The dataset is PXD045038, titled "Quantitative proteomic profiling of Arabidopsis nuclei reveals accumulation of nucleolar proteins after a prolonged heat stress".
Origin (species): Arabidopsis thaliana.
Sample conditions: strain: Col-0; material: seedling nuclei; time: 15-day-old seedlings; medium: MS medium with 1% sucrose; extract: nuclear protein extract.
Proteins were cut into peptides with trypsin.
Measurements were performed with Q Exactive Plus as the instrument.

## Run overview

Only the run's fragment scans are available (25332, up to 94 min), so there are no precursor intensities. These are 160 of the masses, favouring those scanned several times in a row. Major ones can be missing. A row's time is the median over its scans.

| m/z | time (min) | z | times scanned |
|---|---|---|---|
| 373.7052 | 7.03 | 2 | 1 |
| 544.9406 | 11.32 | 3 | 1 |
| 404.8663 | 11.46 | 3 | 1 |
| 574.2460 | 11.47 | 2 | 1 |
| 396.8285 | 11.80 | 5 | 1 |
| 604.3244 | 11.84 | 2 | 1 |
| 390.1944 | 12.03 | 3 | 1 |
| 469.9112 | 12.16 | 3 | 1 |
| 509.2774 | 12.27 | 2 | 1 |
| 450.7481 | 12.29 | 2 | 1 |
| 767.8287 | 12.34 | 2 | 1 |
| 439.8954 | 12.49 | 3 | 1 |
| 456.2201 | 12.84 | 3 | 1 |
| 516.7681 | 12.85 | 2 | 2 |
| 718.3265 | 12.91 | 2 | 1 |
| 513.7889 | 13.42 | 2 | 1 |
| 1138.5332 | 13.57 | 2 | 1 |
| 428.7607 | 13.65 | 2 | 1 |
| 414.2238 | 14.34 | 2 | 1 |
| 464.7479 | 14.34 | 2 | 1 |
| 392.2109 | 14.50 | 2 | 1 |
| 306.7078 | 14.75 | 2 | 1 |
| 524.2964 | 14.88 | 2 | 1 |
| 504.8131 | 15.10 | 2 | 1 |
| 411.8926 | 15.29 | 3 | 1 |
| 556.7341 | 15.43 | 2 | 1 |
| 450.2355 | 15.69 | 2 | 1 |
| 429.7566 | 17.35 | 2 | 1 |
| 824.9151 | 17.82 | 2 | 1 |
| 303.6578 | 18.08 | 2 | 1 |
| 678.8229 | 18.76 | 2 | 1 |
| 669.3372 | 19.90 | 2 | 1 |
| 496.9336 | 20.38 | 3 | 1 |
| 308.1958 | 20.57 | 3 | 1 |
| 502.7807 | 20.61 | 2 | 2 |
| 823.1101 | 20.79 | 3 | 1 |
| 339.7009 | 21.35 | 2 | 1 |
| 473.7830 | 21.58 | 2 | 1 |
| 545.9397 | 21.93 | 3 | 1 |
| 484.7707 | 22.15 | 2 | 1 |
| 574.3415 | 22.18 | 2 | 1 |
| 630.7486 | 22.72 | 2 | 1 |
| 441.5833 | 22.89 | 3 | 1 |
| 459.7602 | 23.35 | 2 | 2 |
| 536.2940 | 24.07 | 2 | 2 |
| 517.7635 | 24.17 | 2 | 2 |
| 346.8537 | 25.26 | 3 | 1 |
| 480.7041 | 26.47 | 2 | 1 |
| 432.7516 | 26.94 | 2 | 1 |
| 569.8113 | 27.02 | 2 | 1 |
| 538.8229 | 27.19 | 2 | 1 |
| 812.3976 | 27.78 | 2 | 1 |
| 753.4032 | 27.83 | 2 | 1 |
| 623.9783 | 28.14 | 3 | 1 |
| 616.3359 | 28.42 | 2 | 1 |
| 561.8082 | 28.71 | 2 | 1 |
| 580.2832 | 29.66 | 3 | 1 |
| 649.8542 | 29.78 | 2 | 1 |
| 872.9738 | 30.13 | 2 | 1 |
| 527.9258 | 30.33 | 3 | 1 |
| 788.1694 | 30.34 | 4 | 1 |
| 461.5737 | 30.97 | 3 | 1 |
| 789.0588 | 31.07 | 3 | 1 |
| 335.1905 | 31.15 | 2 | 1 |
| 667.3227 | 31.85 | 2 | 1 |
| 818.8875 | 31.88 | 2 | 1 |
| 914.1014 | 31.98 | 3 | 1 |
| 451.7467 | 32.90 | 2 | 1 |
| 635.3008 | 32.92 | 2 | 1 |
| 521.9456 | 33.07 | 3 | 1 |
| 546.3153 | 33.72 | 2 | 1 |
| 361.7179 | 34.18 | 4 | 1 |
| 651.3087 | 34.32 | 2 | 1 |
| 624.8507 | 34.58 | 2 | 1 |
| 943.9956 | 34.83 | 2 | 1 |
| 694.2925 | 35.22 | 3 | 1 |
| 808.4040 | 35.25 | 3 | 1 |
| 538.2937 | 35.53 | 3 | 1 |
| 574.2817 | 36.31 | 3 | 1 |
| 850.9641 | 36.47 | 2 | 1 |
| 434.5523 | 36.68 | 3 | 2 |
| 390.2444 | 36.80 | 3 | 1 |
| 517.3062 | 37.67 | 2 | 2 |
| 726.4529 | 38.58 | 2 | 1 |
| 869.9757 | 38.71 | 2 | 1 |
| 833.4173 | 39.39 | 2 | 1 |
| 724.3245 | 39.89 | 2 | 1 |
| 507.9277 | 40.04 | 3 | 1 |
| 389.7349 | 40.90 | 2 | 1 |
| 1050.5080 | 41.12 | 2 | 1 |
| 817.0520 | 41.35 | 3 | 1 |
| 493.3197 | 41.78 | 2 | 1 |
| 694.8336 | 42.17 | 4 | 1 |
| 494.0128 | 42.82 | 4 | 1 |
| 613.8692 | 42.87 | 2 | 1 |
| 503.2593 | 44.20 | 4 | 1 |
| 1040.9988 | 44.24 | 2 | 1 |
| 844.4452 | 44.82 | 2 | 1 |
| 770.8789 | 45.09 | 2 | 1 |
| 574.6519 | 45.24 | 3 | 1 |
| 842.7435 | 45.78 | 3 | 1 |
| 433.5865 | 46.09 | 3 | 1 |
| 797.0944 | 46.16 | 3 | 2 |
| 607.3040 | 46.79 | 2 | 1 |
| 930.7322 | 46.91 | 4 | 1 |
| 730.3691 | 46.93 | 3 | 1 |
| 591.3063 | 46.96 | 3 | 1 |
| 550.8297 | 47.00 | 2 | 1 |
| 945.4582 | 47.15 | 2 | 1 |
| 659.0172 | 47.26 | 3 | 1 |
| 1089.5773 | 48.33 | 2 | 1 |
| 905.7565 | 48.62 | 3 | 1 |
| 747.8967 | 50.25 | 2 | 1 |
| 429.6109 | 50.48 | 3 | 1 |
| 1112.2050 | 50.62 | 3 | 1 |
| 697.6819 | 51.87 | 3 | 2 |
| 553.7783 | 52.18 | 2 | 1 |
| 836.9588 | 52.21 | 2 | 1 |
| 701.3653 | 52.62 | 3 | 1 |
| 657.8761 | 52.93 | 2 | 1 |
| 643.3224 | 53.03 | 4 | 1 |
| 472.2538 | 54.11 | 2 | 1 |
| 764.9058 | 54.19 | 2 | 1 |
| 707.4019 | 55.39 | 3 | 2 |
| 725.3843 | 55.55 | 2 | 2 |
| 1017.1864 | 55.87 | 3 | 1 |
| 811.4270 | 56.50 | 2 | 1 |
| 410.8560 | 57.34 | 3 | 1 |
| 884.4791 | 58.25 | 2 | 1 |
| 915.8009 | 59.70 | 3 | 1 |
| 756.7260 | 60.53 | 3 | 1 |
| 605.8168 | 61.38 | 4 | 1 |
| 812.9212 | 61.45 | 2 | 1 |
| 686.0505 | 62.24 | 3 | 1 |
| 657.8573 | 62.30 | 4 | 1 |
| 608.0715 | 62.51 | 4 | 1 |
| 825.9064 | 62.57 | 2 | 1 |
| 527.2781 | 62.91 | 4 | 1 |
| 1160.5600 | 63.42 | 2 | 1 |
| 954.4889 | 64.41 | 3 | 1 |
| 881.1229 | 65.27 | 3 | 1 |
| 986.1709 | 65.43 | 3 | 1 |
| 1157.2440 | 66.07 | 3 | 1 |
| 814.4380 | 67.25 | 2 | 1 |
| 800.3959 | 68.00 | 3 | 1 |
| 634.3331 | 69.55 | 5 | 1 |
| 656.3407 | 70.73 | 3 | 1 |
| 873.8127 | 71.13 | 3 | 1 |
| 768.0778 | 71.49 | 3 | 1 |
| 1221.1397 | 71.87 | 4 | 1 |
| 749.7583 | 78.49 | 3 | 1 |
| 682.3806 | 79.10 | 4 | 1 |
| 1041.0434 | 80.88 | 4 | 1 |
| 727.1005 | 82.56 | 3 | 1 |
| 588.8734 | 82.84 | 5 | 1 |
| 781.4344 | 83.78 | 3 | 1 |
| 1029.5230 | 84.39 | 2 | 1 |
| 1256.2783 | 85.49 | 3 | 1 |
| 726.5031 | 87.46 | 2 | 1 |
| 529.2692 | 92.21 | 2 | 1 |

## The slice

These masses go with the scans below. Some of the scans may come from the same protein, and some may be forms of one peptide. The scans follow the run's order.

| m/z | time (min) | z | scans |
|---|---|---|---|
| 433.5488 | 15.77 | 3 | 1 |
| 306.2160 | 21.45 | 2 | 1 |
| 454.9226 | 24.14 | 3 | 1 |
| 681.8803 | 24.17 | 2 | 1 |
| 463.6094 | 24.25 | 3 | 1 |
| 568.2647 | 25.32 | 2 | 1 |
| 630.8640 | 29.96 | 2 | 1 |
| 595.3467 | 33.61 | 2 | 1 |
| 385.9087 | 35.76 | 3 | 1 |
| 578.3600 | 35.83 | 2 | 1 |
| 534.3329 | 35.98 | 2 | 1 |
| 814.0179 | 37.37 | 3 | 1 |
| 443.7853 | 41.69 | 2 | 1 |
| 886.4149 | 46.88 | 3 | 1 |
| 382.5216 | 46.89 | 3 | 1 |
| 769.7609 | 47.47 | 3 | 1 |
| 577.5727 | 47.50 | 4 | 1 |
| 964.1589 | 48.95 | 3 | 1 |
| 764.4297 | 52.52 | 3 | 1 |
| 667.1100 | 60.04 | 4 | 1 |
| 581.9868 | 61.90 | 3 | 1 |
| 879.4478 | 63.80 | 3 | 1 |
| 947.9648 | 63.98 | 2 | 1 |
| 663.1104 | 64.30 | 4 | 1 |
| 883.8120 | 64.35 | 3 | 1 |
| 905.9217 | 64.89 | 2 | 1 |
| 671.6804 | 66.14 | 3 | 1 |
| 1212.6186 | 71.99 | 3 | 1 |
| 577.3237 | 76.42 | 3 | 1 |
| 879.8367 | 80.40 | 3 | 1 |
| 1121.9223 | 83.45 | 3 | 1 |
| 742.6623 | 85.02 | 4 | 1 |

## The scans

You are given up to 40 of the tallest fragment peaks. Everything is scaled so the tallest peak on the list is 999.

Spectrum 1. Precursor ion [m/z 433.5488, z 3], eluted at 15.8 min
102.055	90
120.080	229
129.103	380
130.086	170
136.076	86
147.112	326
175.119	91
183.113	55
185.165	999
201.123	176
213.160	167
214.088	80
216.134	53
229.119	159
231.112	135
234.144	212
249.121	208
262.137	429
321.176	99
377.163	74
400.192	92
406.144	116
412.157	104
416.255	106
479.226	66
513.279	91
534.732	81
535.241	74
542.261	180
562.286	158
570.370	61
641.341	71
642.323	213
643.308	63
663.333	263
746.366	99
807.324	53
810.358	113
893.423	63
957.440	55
Peptide: LVEFM[+15.9949]TGKDDK [99%]
Protein: Large ribosomal subunit protein eL18x (RPL18C, Q940B0)
Interpreted peaks: 185.165 a2; 262.137 y2; 129.103 y1-18; 147.112 y1; 663.333 y6; 120.080 imm F; 201.123 VE-28 internal; 130.086 y1-17; 213.160 b2; 229.119 VE internal; 562.286 y5; 810.358 y7; 746.366 y7-64; 102.055 imm E; 534.732 y9-18^2; 377.163 y3; 479.226 y8^2; 957.440 y8

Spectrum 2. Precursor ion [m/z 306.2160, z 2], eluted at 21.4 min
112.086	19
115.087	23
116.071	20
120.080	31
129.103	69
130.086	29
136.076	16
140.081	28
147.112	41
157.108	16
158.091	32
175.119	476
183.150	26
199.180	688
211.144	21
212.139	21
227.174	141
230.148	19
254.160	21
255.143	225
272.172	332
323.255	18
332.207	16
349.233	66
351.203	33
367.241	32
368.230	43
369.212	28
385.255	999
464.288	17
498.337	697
Peptide: not identified

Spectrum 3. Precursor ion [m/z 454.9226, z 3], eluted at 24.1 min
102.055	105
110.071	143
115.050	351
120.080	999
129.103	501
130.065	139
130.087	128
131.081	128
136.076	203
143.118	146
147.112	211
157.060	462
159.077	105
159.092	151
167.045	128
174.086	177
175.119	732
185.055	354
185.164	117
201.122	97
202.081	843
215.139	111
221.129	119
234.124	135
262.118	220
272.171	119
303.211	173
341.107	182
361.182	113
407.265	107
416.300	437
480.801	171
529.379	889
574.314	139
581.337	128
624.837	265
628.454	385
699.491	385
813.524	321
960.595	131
Peptide: SNSNFNAVILKR [99%]
Protein: Large ribosomal subunit protein eL18x (RPL18C, Q940B0)
Interpreted peaks: 120.080 imm F; 529.379 y4; 202.081 b2; 175.119 y1; 416.300 y3; 699.491 y6; 628.454 y5; 185.055 b2-17; 813.524 y7; 262.118 NF internal; 174.086 a2; 303.211 y2; 480.801 y8^2; 234.124 NF-28 internal; 960.595 y8; 581.337 y10^2; 407.265 y7^2

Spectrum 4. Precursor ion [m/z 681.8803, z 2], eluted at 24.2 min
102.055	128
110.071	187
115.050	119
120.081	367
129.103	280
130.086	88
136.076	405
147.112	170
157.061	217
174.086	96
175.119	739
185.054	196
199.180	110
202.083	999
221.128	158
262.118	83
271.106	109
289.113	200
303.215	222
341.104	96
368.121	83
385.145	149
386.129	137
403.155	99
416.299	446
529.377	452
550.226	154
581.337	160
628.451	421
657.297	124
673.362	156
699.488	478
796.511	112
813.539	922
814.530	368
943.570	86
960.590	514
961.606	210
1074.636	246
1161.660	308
Same neutral mass as scan 3, in a different charge state and at about the same time. Shared peaks include that scan's y2, y3, y4, y5, y6, y7, y8 and y10^2.
Peptide: SNSNFNAVILKR [99%]
Protein: Large ribosomal subunit protein eL18x (RPL18C, Q940B0)
Interpreted peaks: 202.083 b2; 813.539 y7; 175.119 y1; 960.590 y8; 699.488 y6; 529.377 y4; 416.299 y3; 628.451 y5; 120.081 imm F; 1161.660 y10; 1074.636 y9; 303.215 y2; 289.113 b3; 185.054 b2-17; 581.337 y10^2; 673.362 parent-17^2; 550.226 b5; 385.145 b4-18; 386.129 b4-17; 796.511 y7-17; 271.106 b3-18; 403.155 b4; 174.086 a2; 943.570 y8-17; 262.118 NF internal

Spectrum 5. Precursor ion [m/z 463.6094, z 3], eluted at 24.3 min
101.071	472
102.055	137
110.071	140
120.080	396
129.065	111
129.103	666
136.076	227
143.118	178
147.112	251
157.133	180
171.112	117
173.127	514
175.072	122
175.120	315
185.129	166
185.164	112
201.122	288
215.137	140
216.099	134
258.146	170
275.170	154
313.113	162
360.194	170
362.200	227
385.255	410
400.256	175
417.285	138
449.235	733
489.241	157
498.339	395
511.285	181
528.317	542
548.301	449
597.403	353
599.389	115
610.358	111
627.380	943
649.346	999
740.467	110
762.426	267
Peptide: KSIAQVLTVSSQK [99%]
Protein: Large ribosomal subunit protein uL29z (RPL35A, Q9SF53) (or a close relative)
Interpreted peaks: 649.346 y6; 627.380 b6; 449.235 y4; 129.103 y1-18; 528.317 b5; 173.127 SI-28 internal; 101.071 imm Q; 548.301 y5; 201.122 SI internal; 762.426 y7; 147.112 y1; 362.200 y3; 511.285 b5-17; 157.133 IA-28 internal; 400.256 b4; 258.146 y2-17; 185.129 IA internal; 275.170 y2; 215.137 LT internal; 216.099 SQ internal; 175.072 SS internal; 599.389 a6; 610.358 b6-17; 740.467 b7

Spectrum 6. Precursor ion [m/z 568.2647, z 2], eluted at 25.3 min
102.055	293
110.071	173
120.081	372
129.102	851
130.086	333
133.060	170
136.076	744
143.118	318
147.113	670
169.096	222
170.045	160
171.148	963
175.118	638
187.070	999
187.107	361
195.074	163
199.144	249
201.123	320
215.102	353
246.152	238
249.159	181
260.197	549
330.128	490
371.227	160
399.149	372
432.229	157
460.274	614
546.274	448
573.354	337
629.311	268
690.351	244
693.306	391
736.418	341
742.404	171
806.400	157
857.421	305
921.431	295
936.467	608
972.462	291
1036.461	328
Peptide: VDDLM[+15.9949]NWAR [99%]
Protein: NADH dehydrogenase [ubiquinone] iron-sulfur protein 7, mitochondrial (At5g11770, Q42577)
Interpreted peaks: 175.118 y1; 330.128 b3; 546.274 y4; 693.306 y5; 187.107 a2; 215.102 b2; 1036.461 y8; 857.421 y7-64; 921.431 y7; 629.311 y5-64; 246.152 y2; 806.400 y6; 432.229 y3

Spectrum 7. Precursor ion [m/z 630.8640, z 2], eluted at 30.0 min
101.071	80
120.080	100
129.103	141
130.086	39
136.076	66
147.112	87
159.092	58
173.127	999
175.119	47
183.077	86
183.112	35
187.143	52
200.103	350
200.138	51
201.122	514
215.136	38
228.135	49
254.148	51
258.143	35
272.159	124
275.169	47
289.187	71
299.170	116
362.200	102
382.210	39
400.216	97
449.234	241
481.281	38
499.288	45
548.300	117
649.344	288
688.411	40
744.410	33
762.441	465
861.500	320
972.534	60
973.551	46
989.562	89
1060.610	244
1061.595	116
Relative to scan 5, this peptide measures about 128.09 Da lighter. Shared peaks include that scan's y1, y2, y3, y4, y5, y6 and y7. Shifted by that mass: scan 5's b4 to 272.159 (b3 here), b5 to 400.216 (b4 here), b6 to 499.288 (b5 here).
Peptide: SIAQVLTVSSQK [99%]
Protein: Large ribosomal subunit protein uL29z (RPL35A, Q9SF53) (or a close relative)
Interpreted peaks: 173.127 a2; 201.122 b2; 762.441 y7; 200.103 AQ internal; 861.500 y8; 649.344 y6; 1060.610 y10; 449.234 y4; 129.103 y1-18; 272.159 b3; 548.300 y5; 299.170 AQV internal; 362.200 y3; 400.216 b4; 989.562 y9; 147.112 y1; 101.071 imm Q; 972.534 y9-17; 187.143 LT-28 internal; 254.148 b3-18; 200.138 QV-28 internal; 228.135 QV internal; 275.169 y2; 499.288 b5; 382.210 b4-18; 130.086 y1-17; 215.136 LT internal; 481.281 b5-18; 183.112 b2-18; 258.143 y2-17; 744.410 y7-18

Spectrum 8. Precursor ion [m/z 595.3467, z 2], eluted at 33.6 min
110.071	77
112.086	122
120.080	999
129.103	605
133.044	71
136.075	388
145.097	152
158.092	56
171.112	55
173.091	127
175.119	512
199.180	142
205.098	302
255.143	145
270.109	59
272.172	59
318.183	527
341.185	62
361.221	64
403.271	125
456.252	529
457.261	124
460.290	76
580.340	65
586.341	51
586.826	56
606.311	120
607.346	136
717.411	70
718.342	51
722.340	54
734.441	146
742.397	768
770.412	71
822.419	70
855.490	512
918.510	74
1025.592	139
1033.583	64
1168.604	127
Peptide: FGIIFRPSPR [99%]
Protein: NADH dehydrogenase [ubiquinone] iron-sulfur protein 7, mitochondrial (At5g11770, Q42577)
Interpreted peaks: 120.080 imm F; 742.397 y6-17; 456.252 y4; 318.183 b3; 855.490 y7-17; 175.119 y1; 205.098 b2; 734.441 b6; 255.143 y2-17; 1025.592 y9-17; 112.086 imm R-17; 918.510 b8; 717.411 b6-17; 272.172 y2; 586.826 parent-17^2; 158.092 y1-17; 171.112 GI internal; 586.341 parent-18^2

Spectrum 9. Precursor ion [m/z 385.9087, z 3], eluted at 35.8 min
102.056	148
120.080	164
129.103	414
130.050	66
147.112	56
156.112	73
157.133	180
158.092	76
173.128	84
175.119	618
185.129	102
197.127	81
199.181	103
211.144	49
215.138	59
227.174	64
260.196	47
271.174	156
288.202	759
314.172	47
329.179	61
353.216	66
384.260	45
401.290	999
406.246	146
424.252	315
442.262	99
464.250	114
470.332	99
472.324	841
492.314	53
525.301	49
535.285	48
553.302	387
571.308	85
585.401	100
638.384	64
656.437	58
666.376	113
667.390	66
Peptide: ELKAELALLR [99%]
Protein: Large ribosomal subunit protein uL29z (RPL35A, Q9SF53)
Interpreted peaks: 401.290 y3; 472.324 y4; 288.202 y2; 175.119 y1; 553.302 b5-18; 424.252 b4-18; 157.133 LA-28 internal; 271.174 y2-17; 102.056 a1; 666.376 b6-18; 199.181 LL-28 internal; 185.129 LA internal; 585.401 y5; 442.262 b4; 571.308 b5; 158.092 y1-17; 353.216 b3-18; 227.174 LL internal; 329.179 KAE internal; 215.138 a2; 314.172 AEL internal; 384.260 y3-17

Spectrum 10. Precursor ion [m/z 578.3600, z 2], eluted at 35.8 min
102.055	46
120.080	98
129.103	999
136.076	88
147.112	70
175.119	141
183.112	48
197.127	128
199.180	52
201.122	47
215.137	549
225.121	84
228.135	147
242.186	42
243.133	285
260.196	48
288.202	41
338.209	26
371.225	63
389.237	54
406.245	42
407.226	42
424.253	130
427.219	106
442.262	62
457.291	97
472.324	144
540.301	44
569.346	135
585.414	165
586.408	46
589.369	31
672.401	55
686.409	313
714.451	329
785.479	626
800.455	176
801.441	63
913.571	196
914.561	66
Same neutral mass as scan 9, in a different charge state and at about the same time. Shared peaks include that scan's b4, y1, y2, y4 and y5.
Peptide: ELKAELALLR [99%]
Protein: Large ribosomal subunit protein uL29z (RPL35A, Q9SF53)
Interpreted peaks: 785.479 y7; 215.137 a2; 714.451 y6; 243.133 b2; 913.571 y8; 585.414 y5; 472.324 y4; 175.119 y1; 569.346 parent-18^2; 424.253 b4-18; 457.291 y8^2; 225.121 b2-18; 371.225 b3; 442.262 b4; 102.055 a1; 242.186 LK internal; 288.202 y2

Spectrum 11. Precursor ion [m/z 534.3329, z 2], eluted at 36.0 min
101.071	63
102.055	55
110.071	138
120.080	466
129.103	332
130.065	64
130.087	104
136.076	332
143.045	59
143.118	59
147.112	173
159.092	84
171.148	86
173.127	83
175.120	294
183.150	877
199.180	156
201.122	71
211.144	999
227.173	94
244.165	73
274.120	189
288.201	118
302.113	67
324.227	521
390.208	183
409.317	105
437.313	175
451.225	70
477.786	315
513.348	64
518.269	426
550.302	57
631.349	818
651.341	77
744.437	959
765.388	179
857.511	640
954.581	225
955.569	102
Peptide: LPLLLQSQR [99%]
Protein: NADH dehydrogenase [ubiquinone] iron-sulfur protein 7, mitochondrial (At5g11770, Q42577)
Interpreted peaks: 211.144 b2; 744.437 y6; 183.150 a2; 631.349 y5; 857.511 y7; 324.227 b3; 518.269 y4; 477.786 y8^2; 175.120 y1; 954.581 y8; 390.208 y3; 437.313 b4; 199.180 LL-28 internal; 409.317 a4; 227.173 LL internal; 101.071 imm Q

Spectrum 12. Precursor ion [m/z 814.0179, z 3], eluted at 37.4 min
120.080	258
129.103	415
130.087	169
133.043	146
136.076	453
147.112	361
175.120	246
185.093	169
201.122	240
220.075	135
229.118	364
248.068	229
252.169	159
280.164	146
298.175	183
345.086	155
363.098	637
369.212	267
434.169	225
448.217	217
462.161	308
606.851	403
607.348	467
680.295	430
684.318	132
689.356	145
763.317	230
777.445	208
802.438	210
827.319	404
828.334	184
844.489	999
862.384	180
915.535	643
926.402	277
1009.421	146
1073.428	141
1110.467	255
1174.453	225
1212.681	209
Peptide: none found

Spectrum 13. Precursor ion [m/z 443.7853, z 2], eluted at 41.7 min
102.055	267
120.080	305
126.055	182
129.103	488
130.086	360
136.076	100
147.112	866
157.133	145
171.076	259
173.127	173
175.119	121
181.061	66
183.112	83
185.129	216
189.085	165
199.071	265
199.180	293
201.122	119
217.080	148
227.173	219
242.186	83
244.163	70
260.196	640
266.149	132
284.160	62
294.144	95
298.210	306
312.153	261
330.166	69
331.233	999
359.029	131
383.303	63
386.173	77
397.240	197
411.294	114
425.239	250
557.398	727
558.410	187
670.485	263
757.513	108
Peptide: ESLLLALK [99%]
Protein: Probable plastid-lipid-associated protein 13, chloroplastic (PAP13, Q8S9M1)
Interpreted peaks: 331.233 y3; 147.112 y1; 557.398 y5; 260.196 y2; 129.103 y1-18; 130.086 y1-17; 298.210 LLA internal; 199.180 LL-28 internal; 102.055 a1; 199.071 b2-18; 670.485 y6; 312.153 b3-18; 425.239 b4-18; 227.173 LL internal; 185.129 LA internal; 173.127 SL-28 internal; 189.085 a2; 217.080 b2; 157.133 LA-28 internal; 201.122 SL internal; 411.294 LLLA internal; 757.513 y7; 242.186 y2-18; 183.112 SL-18 internal; 330.166 b3

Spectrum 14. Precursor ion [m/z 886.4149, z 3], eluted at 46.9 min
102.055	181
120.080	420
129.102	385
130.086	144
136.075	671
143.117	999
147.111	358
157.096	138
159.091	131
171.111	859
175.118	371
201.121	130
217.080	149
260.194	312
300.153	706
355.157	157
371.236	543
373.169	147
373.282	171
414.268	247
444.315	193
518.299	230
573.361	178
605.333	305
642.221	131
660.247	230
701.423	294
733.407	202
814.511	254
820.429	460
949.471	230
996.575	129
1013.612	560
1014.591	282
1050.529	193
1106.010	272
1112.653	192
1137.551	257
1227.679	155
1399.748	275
Peptide: GIEFPFEKVDNDESTESQSFPVR [99%]
Protein: hypothetical protein (At2g41380, A0A178VRY6)
Interpreted peaks: 143.117 a2; 171.111 b2; 300.153 b3; 371.236 y3; 820.429 y7; 120.080 imm F; 175.118 y1; 605.333 y5; 1106.010 y19^2; 1137.551 y10; 949.471 y8; 518.299 y4; 733.407 y6; 1050.529 y9; 102.055 imm E; 217.080 ES internal
Looks chimeric with: VGSEGDDVQALQEALLK/2 at m/z 886.46, with 147.111 y1; 157.096 b2; 260.194 y2; 373.169 b4; 373.282 y3; 444.315 y4; 573.361 y5; 660.247 b7

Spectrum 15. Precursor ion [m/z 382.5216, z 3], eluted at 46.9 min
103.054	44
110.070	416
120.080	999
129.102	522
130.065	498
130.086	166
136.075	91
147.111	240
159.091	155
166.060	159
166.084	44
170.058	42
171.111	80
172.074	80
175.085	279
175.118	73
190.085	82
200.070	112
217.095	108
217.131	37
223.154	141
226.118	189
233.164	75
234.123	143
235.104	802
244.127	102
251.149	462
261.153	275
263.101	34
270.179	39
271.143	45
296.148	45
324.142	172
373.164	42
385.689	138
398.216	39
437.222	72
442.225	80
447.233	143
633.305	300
Peptide: DFLHWWNK [99%]
Protein: NADH dehydrogenase [ubiquinone] iron-sulfur protein 7, mitochondrial (At5g11770, Q42577)
Interpreted peaks: 120.080 imm F; 235.104 a2; 129.102 y1-18; 251.149 LH internal; 110.070 imm H; 633.305 y4; 261.153 y2; 147.111 y1; 324.142 HW internal; 130.086 y1-17; 159.091 imm W; 447.233 y3; 223.154 LH-28 internal; 385.689 y5^2; 244.127 y2-17; 442.225 y6^2; 437.222 LHW internal; 296.148 HW-28 internal; 373.164 WW internal; 398.216 FLH internal; 263.101 b2

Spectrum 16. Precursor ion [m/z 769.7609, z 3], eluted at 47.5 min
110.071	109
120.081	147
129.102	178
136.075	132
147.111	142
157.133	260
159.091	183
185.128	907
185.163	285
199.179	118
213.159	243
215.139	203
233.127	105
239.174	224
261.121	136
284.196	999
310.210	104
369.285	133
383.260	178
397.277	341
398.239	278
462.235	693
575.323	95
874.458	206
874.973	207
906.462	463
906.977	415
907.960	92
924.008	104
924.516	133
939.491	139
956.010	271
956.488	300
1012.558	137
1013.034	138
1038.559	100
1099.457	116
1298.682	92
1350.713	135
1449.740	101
Peptide: IAVLVGTITDDLRVHEIPAM[+15.9949]K [90%]
Protein: Large ribosomal subunit protein eL18x (RPL18C, Q940B0) (or a close relative)
Interpreted peaks: 284.196 b3; 185.128 b2; 462.235 y4; 906.462 y16^2; 397.277 b4; 185.163 VL-28 internal; 398.239 y4-64; 956.010 y17^2; 157.133 a2; 213.159 VL internal; 215.139 TI internal; 383.260 AVLV internal; 129.102 y1-18; 147.111 y1; 1012.558 y18^2; 369.285 a4; 110.071 imm H; 575.323 y5

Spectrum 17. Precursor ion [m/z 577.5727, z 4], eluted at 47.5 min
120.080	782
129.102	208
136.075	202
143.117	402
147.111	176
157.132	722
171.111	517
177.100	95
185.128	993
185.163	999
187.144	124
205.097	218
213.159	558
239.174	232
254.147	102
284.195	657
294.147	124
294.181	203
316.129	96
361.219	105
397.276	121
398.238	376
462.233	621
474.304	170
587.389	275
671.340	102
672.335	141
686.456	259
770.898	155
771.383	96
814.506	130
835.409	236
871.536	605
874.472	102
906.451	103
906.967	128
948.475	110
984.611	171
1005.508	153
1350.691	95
Same neutral mass as scan 16, in a different charge state and at about the same time. Recurring here: scan 16's b2, b3, b4, y1, y4 and y16^2.
Peptide: IAVLVGTITDDLRVHEIPAM[+15.9949]K [90%]
Protein: Large ribosomal subunit protein eL18x (RPL18C, Q940B0) (or a close relative)
Interpreted peaks: 185.128 b2; 157.132 a2; 284.195 b3; 462.233 y4; 398.238 y4-64; 129.102 y1-18; 147.111 y1; 770.898 y13^2; 294.147 y2; 397.276 b4; 906.451 y16^2; 316.129 PAM[+15.9949] internal
Looks chimeric with: VAIGQVLLSVR/2 at m/z 577.87, with 171.111 b2; 361.219 y3; 474.304 y4; 686.456 y6; 814.506 y7; 871.536 y8; 984.611 y9

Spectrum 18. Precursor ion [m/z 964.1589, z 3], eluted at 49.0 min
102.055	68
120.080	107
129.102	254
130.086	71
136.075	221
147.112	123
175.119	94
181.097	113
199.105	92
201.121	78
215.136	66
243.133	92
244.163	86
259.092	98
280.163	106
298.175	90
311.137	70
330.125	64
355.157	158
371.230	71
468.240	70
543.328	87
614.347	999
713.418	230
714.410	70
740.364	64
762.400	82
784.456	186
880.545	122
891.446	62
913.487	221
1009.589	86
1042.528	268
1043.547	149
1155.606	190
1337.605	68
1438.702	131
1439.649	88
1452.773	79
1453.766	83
Peptide: LKEEYVEGM[+15.9949]LETPTVIEEAVPEQLK [99%]
Protein: Probable plastid-lipid-associated protein 13, chloroplastic (PAP13, Q8S9M1)
Interpreted peaks: 614.347 y5; 1042.528 y9; 129.102 y1-18; 713.418 y6; 136.075 imm Y; 913.487 y8; 1155.606 y10; 784.456 y7; 355.157 PEQ internal; 1438.702 b12; 147.112 y1; 181.097 TP-18 internal; 280.163 PTV-18 internal; 259.092 EE internal; 199.105 TP internal; 243.133 LE internal; 298.175 PTV internal; 1453.766 y13 13C; 762.400 b6; 1452.773 y13; 201.121 TV internal; 130.086 y1-17; 371.230 b3; 468.240 PEQL internal; 1337.605 b11; 102.055 imm E; 215.136 LE-28 internal; 330.125 EEA internal; 891.446 b7

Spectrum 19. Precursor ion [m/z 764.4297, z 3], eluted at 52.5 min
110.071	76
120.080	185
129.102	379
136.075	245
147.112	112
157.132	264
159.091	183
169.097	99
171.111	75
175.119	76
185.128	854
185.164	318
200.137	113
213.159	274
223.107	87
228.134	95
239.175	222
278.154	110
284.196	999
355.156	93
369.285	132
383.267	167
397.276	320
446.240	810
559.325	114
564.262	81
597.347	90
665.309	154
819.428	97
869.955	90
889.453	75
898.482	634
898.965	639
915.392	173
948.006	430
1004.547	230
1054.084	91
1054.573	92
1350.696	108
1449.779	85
Compared with scan 16, the neutral mass is about 15.99 Da lighter. The peaks in common include that scan's b2, b3, b4 and y1. Moved by the same mass, divided by the ion's charge: scan 16's y4 to 446.240, y5 to 559.325, y16^2 to 898.482, y17^2 to 948.006, y18^2 to 1004.547.
Peptide: IAVLVGTITDDLRVHEIPAMK [99%]
Protein: Large ribosomal subunit protein eL18x (RPL18C, Q940B0) (or a close relative)
Interpreted peaks: 284.196 b3; 185.128 b2; 446.240 y4; 898.482 y16^2; 948.006 y17^2; 129.102 y1-18; 397.276 b4; 185.164 VL-28 internal; 213.159 VL internal; 157.132 a2; 1004.547 y18^2; 383.267 AVLV internal; 369.285 a4; 559.325 y5; 147.112 y1; 278.154 y2; 169.097 PA internal; 819.428 y14^2; 1054.084 y19^2; 869.955 y15^2; 597.347 y10^2; 110.071 imm H; 171.111 AV internal; 889.453 y16-18^2

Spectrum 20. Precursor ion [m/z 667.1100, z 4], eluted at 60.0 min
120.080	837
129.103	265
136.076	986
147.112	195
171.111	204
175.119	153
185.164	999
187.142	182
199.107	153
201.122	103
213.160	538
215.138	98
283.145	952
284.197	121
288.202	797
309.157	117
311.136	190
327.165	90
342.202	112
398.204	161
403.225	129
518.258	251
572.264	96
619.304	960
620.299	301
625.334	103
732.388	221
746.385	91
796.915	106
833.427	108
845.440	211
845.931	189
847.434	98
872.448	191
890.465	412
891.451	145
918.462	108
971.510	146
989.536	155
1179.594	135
Peptide: LVEFM[+15.9949]TGKDDKIAVLVGTITDDLR [90%]
Protein: Large ribosomal subunit protein eL18x (RPL18C, Q940B0)
Interpreted peaks: 185.164 a2; 619.304 y5; 120.080 imm F; 288.202 y2; 213.160 b2; 890.465 y8; 518.258 y4; 732.388 y6; 171.111 AV internal; 872.448 y8-18; 187.142 TI-28 internal; 989.536 y9; 175.119 y1; 971.510 y9-18; 403.225 y3; 284.197 IAV internal; 342.202 b3; 833.427 y7; 215.138 TI internal

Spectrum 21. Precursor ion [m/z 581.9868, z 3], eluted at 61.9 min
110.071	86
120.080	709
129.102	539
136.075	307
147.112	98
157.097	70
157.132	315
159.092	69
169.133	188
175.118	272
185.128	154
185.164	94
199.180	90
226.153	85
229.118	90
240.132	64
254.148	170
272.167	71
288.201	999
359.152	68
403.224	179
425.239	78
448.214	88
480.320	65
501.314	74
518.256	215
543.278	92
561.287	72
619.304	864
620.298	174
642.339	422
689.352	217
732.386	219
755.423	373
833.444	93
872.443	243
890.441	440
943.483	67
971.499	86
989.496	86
Against scan 20, the neutral mass is about 921.47 Da lighter. Shared peaks include scan 20's y1, y2, y3, y4, y5, y6 and y7.
Peptide: DDKIAVLVGTITDDLR [99%]
Protein: Large ribosomal subunit protein eL18x (RPL18C, Q940B0)
Interpreted peaks: 288.201 y2; 619.304 y5; 129.102 VG-28 internal; 890.441 y8; 642.339 b6; 755.423 b7; 157.132 IA-28 internal; 175.118 y1; 872.443 y8-18; 732.386 y6; 518.256 y4; 403.224 y3; 185.128 IA internal; 833.444 y7; 543.278 b5; 229.118 DL internal; 971.499 y9-18; 157.097 VG internal; 359.152 b3

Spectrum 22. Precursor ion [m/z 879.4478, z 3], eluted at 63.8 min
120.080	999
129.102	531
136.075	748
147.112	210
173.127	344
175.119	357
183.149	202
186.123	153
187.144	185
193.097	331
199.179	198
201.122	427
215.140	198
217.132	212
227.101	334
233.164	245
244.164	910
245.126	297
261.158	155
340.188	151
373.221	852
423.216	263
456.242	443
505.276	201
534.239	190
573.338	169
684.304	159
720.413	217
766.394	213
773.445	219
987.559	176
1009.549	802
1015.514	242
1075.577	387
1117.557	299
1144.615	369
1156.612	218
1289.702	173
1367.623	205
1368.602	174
Peptide: GYGGDYGKPEPFVIFPEITLPDPK [90%]
Protein: T15B16.1 protein (T15B16.1, Q9ZSH8)
Interpreted peaks: 120.080 imm F; 244.164 y2; 1009.549 y9; 136.075 imm Y; 129.102 y1-18; 456.242 y4; 193.097 a2; 1156.612 y10; 147.112 y1; 1367.623 b13; 505.276 y9^2; 684.304 b13^2

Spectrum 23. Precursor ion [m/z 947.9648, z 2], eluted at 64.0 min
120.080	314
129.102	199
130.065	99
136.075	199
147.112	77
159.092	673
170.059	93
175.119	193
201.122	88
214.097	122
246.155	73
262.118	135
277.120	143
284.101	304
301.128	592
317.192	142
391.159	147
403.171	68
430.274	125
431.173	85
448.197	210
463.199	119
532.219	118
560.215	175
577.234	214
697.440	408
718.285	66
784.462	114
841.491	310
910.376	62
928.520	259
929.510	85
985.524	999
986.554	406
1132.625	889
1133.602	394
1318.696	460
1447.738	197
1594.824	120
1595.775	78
Peptide: WNFEWFGSGSPGLLAAR [99%]
Protein: Probable plastid-lipid-associated protein 13, chloroplastic (PAP13, Q8S9M1)
Interpreted peaks: 985.524 y11; 1132.625 y12; 159.092 imm W; 301.128 b2; 1318.696 y13; 697.440 y7; 120.080 imm F; 841.491 y9; 284.101 b2-17; 928.520 y10; 577.234 b4; 448.197 b3; 1447.738 y14; 175.119 y1; 560.215 b4-17; 391.159 NFE internal; 277.120 FE internal; 317.192 y3; 262.118 NF internal; 430.274 y4; 1594.824 y15; 463.199 FEW internal; 784.462 y8; 431.173 b3-17; 246.155 y2; 910.376 b6

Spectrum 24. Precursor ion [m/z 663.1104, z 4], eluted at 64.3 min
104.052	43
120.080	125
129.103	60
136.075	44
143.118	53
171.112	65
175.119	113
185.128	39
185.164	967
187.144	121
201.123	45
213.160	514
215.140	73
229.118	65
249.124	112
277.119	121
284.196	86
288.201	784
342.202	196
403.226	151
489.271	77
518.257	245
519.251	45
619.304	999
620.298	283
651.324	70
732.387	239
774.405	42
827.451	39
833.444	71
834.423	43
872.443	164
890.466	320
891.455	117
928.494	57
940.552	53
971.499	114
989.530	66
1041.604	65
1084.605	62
Relative to scan 20, the neutral mass is about 16.00 Da lighter. Recurring here: scan 20's y2, y3, y4, y5, y6, y7, y8 and y9.
Peptide: LVEFMTGKDDKIAVLVGTITDDLR [99%]
Protein: Large ribosomal subunit protein eL18x (RPL18C, Q940B0)
Interpreted peaks: 619.304 y5; 185.164 a2; 288.201 y2; 213.160 b2; 890.466 y8; 518.257 y4; 732.387 y6; 342.202 b3; 872.443 y8-18; 403.226 y3; 120.080 imm F; 277.119 EF internal; 187.144 TI-28 internal; 175.119 y1; 249.124 EF-28 internal; 284.196 IAV internal; 489.271 b4; 215.140 TI internal; 833.444 y7; 989.530 y9; 171.112 AV internal; 229.118 VE internal; 1084.605 y10-18; 143.118 AV-28 internal; 201.123 VE-28 internal; 104.052 imm M; 774.405 b14^2; 185.128 IA internal

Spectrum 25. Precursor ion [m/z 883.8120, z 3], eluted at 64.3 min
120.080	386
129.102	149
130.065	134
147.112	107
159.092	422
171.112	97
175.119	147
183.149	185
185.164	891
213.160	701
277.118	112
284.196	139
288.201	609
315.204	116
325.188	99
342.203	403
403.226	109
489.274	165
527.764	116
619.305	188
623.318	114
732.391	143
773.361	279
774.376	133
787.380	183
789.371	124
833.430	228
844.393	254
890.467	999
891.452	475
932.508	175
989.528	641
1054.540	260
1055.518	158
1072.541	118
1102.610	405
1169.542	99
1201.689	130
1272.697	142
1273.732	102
The same neutral mass as scan 24, at another charge and at about the same time. Shared peaks include scan 24's y1, y2, y3, y5, y6, y7, y8 and y9.
Peptide: LVEFMTGKDDKIAVLVGTITDDLR [99%]
Protein: Large ribosomal subunit protein eL18x (RPL18C, Q940B0)
Interpreted peaks: 890.467 y8; 185.164 a2; 213.160 b2; 989.528 y9; 288.201 y2; 1102.610 y10; 342.203 b3; 120.080 imm F; 833.430 y7; 619.305 y5; 489.274 b4; 175.119 y1; 732.391 y6; 1272.697 y12; 284.196 IAV internal; 1201.689 y11; 277.118 EF internal; 403.226 y3; 171.112 AV internal

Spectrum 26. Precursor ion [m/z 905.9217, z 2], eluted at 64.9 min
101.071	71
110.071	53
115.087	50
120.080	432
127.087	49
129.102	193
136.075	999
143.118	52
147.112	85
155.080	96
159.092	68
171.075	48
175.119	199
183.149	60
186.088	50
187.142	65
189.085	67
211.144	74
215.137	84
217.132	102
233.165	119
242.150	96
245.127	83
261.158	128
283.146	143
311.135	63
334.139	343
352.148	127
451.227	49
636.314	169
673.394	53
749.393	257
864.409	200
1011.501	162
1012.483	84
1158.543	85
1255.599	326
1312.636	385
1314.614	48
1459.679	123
Peptide: STYFGPFFDLGQFER [99%]
Protein: Uncharacterized protein (At2g25605, A0A178VXZ8)
Interpreted peaks: 136.075 imm Y; 120.080 imm F; 1312.636 y11; 334.139 b3-18; 1255.599 y10; 749.393 y6; 864.409 y7; 175.119 y1; 636.314 y5; 1011.501 y8; 352.148 b3; 1459.679 y12; 217.132 PF-28 internal; 155.080 GP internal; 1158.543 y9; 245.127 PF internal; 101.071 imm Q; 189.085 b2; 311.135 YF internal; 186.088 GQ internal; 451.227 y3; 127.087 GP-28 internal; 171.075 b2-18

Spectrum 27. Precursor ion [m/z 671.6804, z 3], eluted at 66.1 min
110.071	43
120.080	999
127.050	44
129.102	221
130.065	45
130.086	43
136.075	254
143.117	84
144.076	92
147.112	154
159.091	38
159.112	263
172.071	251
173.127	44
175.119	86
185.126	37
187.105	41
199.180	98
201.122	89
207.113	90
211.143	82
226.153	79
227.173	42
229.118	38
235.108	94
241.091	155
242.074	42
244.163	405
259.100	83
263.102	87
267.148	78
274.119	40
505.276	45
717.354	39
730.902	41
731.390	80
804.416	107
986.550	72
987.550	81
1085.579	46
Peptide: NGSFFDFLVLRPDNFPK [99%]
Protein: T15B16.1 protein (T15B16.1, Q9ZSH8)
Interpreted peaks: 120.080 imm F; 244.163 y2; 172.071 b2; 129.102 y1-18; 241.091 b3-18; 147.112 y1; 235.108 SF internal; 144.076 a2; 207.113 SF-28 internal; 263.102 FD internal; 259.100 b3; 987.550 y8 13C; 226.153 y2-18; 986.550 y8; 505.276 y4; 130.086 y1-17; 242.074 b3-17; 730.902 y12^2; 717.354 y6

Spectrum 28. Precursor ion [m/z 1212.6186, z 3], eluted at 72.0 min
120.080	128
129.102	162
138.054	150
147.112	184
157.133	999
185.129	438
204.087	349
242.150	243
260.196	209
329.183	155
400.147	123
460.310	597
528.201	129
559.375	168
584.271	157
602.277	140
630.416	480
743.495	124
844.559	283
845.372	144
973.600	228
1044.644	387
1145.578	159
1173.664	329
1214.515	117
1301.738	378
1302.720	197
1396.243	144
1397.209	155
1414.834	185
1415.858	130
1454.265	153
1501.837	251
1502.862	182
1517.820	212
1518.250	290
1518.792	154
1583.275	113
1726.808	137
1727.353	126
Peptide: AIGSGSEGADSSLQEQFNKDLSLQEAETIAVSILK [99%]
Protein: Proteasome subunit alpha type-5-A (PAE1, O81149)
Interpreted peaks: 157.133 a2; 460.310 y4; 630.416 y6; 185.129 b2; 1044.644 y10; 1301.738 y12; 1173.664 y11; 844.559 y8; 1501.837 y14; 242.150 b3; 973.600 y9; 260.196 y2; 1414.834 y13; 147.112 y1; 559.375 y5; 129.102 y1-18; 584.271 b7-18; 329.183 b4; 1396.243 y25^2; 845.372 b10; 602.277 b7; 120.080 imm F; 743.495 y7

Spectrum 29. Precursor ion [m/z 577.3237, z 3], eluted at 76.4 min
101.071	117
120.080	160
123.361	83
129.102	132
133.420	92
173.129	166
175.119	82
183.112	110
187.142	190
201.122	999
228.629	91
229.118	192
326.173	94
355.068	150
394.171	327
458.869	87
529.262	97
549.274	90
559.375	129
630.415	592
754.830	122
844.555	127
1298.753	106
Compared with scan 28, this peptide measures about 1905.88 Da lighter. The peaks in common include that scan's y5, y6 and y8.
Peptide: DLSLQEAETIAVSILK [90%]
Protein: Proteasome subunit alpha type-5-A (PAE1, O81149)
Interpreted peaks: 201.122 a2; 630.415 y6; 229.118 b2; 187.142 y3^2; 129.102 y1-18; 559.375 y5; 844.555 y8; 101.071 imm Q

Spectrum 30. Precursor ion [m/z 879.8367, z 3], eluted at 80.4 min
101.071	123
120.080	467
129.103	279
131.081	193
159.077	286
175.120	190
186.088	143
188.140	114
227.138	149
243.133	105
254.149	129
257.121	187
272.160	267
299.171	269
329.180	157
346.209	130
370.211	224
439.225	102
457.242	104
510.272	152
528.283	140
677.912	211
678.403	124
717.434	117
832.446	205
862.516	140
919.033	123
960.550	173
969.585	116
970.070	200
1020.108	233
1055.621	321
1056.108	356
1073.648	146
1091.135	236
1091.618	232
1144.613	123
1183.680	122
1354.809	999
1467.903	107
Peptide: SALGQAATTLQQLPALIKDTLASGLR [99%]
Protein: Probable plastid-lipid-associated protein 13, chloroplastic (PAP13, Q8S9M1)
Interpreted peaks: 1354.809 y13; 1055.621 y20^2; 159.077 b2; 299.171 LGQ internal; 272.160 b3; 1091.135 y21^2; 1020.108 y19^2; 370.211 LQQ internal; 677.912 y13^2; 832.446 y8; 131.081 a2; 175.120 y1; 960.550 y9; 329.180 b4; 510.272 b6-18; 1073.648 y10; 186.088 GQ internal; 528.283 b6; 862.516 y16^2; 254.149 b3-18; 101.071 imm Q; 919.033 y17^2; 1183.680 y23^2; 717.434 y7; 969.585 y18^2; 1467.903 y14; 457.242 b5; 439.225 b5-18

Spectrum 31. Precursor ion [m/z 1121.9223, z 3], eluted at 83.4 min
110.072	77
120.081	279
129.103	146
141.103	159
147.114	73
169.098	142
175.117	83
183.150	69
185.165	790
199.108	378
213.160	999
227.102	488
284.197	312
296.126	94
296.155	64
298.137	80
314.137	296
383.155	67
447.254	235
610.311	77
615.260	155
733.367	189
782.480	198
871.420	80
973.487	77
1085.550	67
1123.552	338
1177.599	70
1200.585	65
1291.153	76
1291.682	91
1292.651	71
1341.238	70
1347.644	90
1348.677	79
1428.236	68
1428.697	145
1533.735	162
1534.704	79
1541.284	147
Peptide: LVAPESSVDLVTVAQALHWFDLTNFYSNVK [90%]
Protein: hypothetical protein (At2g41380, A0A178VRY6)
Interpreted peaks: 213.160 b2; 185.165 a2; 227.102 PE internal; 199.108 PE-28 internal; 284.197 b3; 120.081 imm F; 447.254 y4; 1533.735 y12; 141.103 AP-28 internal; 615.260 PESSVD internal; 129.103 y1-18; 169.098 AP internal; 1347.644 y11; 871.420 y7; 298.137 APE internal; 110.072 imm H; 610.311 y5; 1291.153 y22^2; 147.114 y1; 1085.550 y9; 1200.585 y10

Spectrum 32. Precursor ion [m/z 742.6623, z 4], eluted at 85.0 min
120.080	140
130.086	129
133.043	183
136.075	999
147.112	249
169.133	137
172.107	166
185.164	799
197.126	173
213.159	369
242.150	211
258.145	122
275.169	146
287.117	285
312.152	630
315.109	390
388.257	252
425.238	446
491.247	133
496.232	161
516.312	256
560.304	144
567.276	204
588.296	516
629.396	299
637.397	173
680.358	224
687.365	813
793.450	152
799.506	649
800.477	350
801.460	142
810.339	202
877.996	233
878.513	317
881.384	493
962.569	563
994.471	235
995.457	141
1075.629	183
Peptide: IVPVDIYVPGC[+57.0215]PPTAEALLYGLLQLQK [90%]
Protein: NADH dehydrogenase [ubiquinone] iron-sulfur protein 7, mitochondrial (At5g11770, Q42577)
Interpreted peaks: 136.075 imm Y; 687.365 PVDIYV internal; 185.164 a2; 799.506 y7; 312.152 PVD internal; 962.569 y8; 425.238 PVDI internal; 315.109 PGC[+57.0215] internal; 213.159 b2; 629.396 y5; 516.312 y4; 388.257 y3; 147.112 y1; 877.996 y16^2; 242.150 LQ internal; 567.276 PPTAEA internal; 133.043 imm C(cam); 197.126 VP internal; 637.397 b6; 275.169 y2; 169.133 VP-28 internal; 491.247 VDIY internal; 130.086 y1-17; 258.145 y2-17

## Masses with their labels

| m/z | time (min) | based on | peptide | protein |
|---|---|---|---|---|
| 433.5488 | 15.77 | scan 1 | LVEFM[+15.9949]TGKDDK | RPL18C |
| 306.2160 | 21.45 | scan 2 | unknown | - |
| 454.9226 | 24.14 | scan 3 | SNSNFNAVILKR | RPL18C |
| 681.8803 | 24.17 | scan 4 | SNSNFNAVILKR | RPL18C |
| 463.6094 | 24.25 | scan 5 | KSIAQVLTVSSQK | RPL35A (or a close relative) |
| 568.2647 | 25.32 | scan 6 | VDDLM[+15.9949]NWAR | At5g11770 |
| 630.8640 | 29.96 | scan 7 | SIAQVLTVSSQK | RPL35A (or a close relative) |
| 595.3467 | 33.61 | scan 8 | FGIIFRPSPR | At5g11770 |
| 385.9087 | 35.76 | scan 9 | ELKAELALLR | RPL35A |
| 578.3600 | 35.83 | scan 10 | ELKAELALLR | RPL35A |
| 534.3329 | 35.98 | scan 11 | LPLLLQSQR | At5g11770 |
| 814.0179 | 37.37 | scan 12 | unknown | - |
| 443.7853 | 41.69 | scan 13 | ESLLLALK | PAP13 |
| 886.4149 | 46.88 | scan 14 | GIEFPFEKVDNDESTESQSFPVR | hypothetical protein (A0A178VRY6) |
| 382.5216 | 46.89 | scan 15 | DFLHWWNK | At5g11770 |
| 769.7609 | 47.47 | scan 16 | IAVLVGTITDDLRVHEIPAM[+15.9949]K | RPL18C (or a close relative) |
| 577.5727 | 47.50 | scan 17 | IAVLVGTITDDLRVHEIPAM[+15.9949]K | RPL18C (or a close relative) |
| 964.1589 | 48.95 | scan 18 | LKEEYVEGM[+15.9949]LETPTVIEEAVPEQLK | PAP13 |
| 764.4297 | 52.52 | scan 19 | IAVLVGTITDDLRVHEIPAMK | RPL18C (or a close relative) |
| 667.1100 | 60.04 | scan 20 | LVEFM[+15.9949]TGKDDKIAVLVGTITDDLR | RPL18C |
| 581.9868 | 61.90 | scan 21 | DDKIAVLVGTITDDLR | RPL18C |
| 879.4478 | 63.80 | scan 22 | GYGGDYGKPEPFVIFPEITLPDPK | T15B16.1 |
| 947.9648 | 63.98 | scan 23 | WNFEWFGSGSPGLLAAR | PAP13 |
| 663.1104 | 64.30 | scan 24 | LVEFMTGKDDKIAVLVGTITDDLR | RPL18C |
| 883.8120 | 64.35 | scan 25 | LVEFMTGKDDKIAVLVGTITDDLR | RPL18C |
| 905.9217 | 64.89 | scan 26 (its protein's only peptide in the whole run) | STYFGPFFDLGQFER | Uncharacterized protein (A0A178VXZ8) (rests on one peptide) |
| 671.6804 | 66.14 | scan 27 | NGSFFDFLVLRPDNFPK | T15B16.1 |
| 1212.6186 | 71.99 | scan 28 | AIGSGSEGADSSLQEQFNKDLSLQEAETIAVSILK | PAE1 |
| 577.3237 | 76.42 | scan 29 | DLSLQEAETIAVSILK | PAE1 |
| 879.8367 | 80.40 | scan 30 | SALGQAATTLQQLPALIKDTLASGLR | PAP13 |
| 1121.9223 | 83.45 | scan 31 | LVAPESSVDLVTVAQALHWFDLTNFYSNVK | hypothetical protein (A0A178VRY6) |
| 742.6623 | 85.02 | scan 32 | IVPVDIYVPGC[+57.0215]PPTAEALLYGLLQLQK | At5g11770 |

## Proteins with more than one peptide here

- Scans 1, 3, 4, 16, 17, 19, 20, 21, 24 and 25: 5 peptides of Large ribosomal subunit protein eL18x (RPL18C, Q940B0). These scans cover residues 40-51 and 67-98 of its 187 residues. 1 of the peptides could also come from a close relative.
- Scans 5, 7, 9 and 10: 3 peptides of Large ribosomal subunit protein uL29z (RPL35A, Q9SF53). These scans cover residues 23-32 and 52-64 of its 123 residues. 2 of the peptides could also come from a close relative.
- Scans 6, 8, 11, 15 and 32: 5 peptides of NADH dehydrogenase [ubiquinone] iron-sulfur protein 7, mitochondrial (At5g11770, Q42577). These scans cover residues 12-20, 72-80, 111-120, 178-204 and 211-218 of its 218 residues.
- Scans 13, 18, 23 and 30: 4 peptides of Probable plastid-lipid-associated protein 13, chloroplastic (PAP13, Q8S9M1). These scans cover residues 73-80, 127-143 and 198-248 of its 299 residues.
- Scans 14 and 31: 2 peptides of hypothetical protein (At2g41380, A0A178VRY6). These scans cover residues 94-123 and 176-198 of its 269 residues.
- Scans 22 and 27: 2 peptides of T15B16.1 protein (T15B16.1, Q9ZSH8). These scans cover residues 12-35 and 92-108 of its 220 residues.
- Scans 28 and 29: 2 peptides of Proteasome subunit alpha type-5-A (PAE1, O81149). These scans cover residues 167-201 of its 237 residues.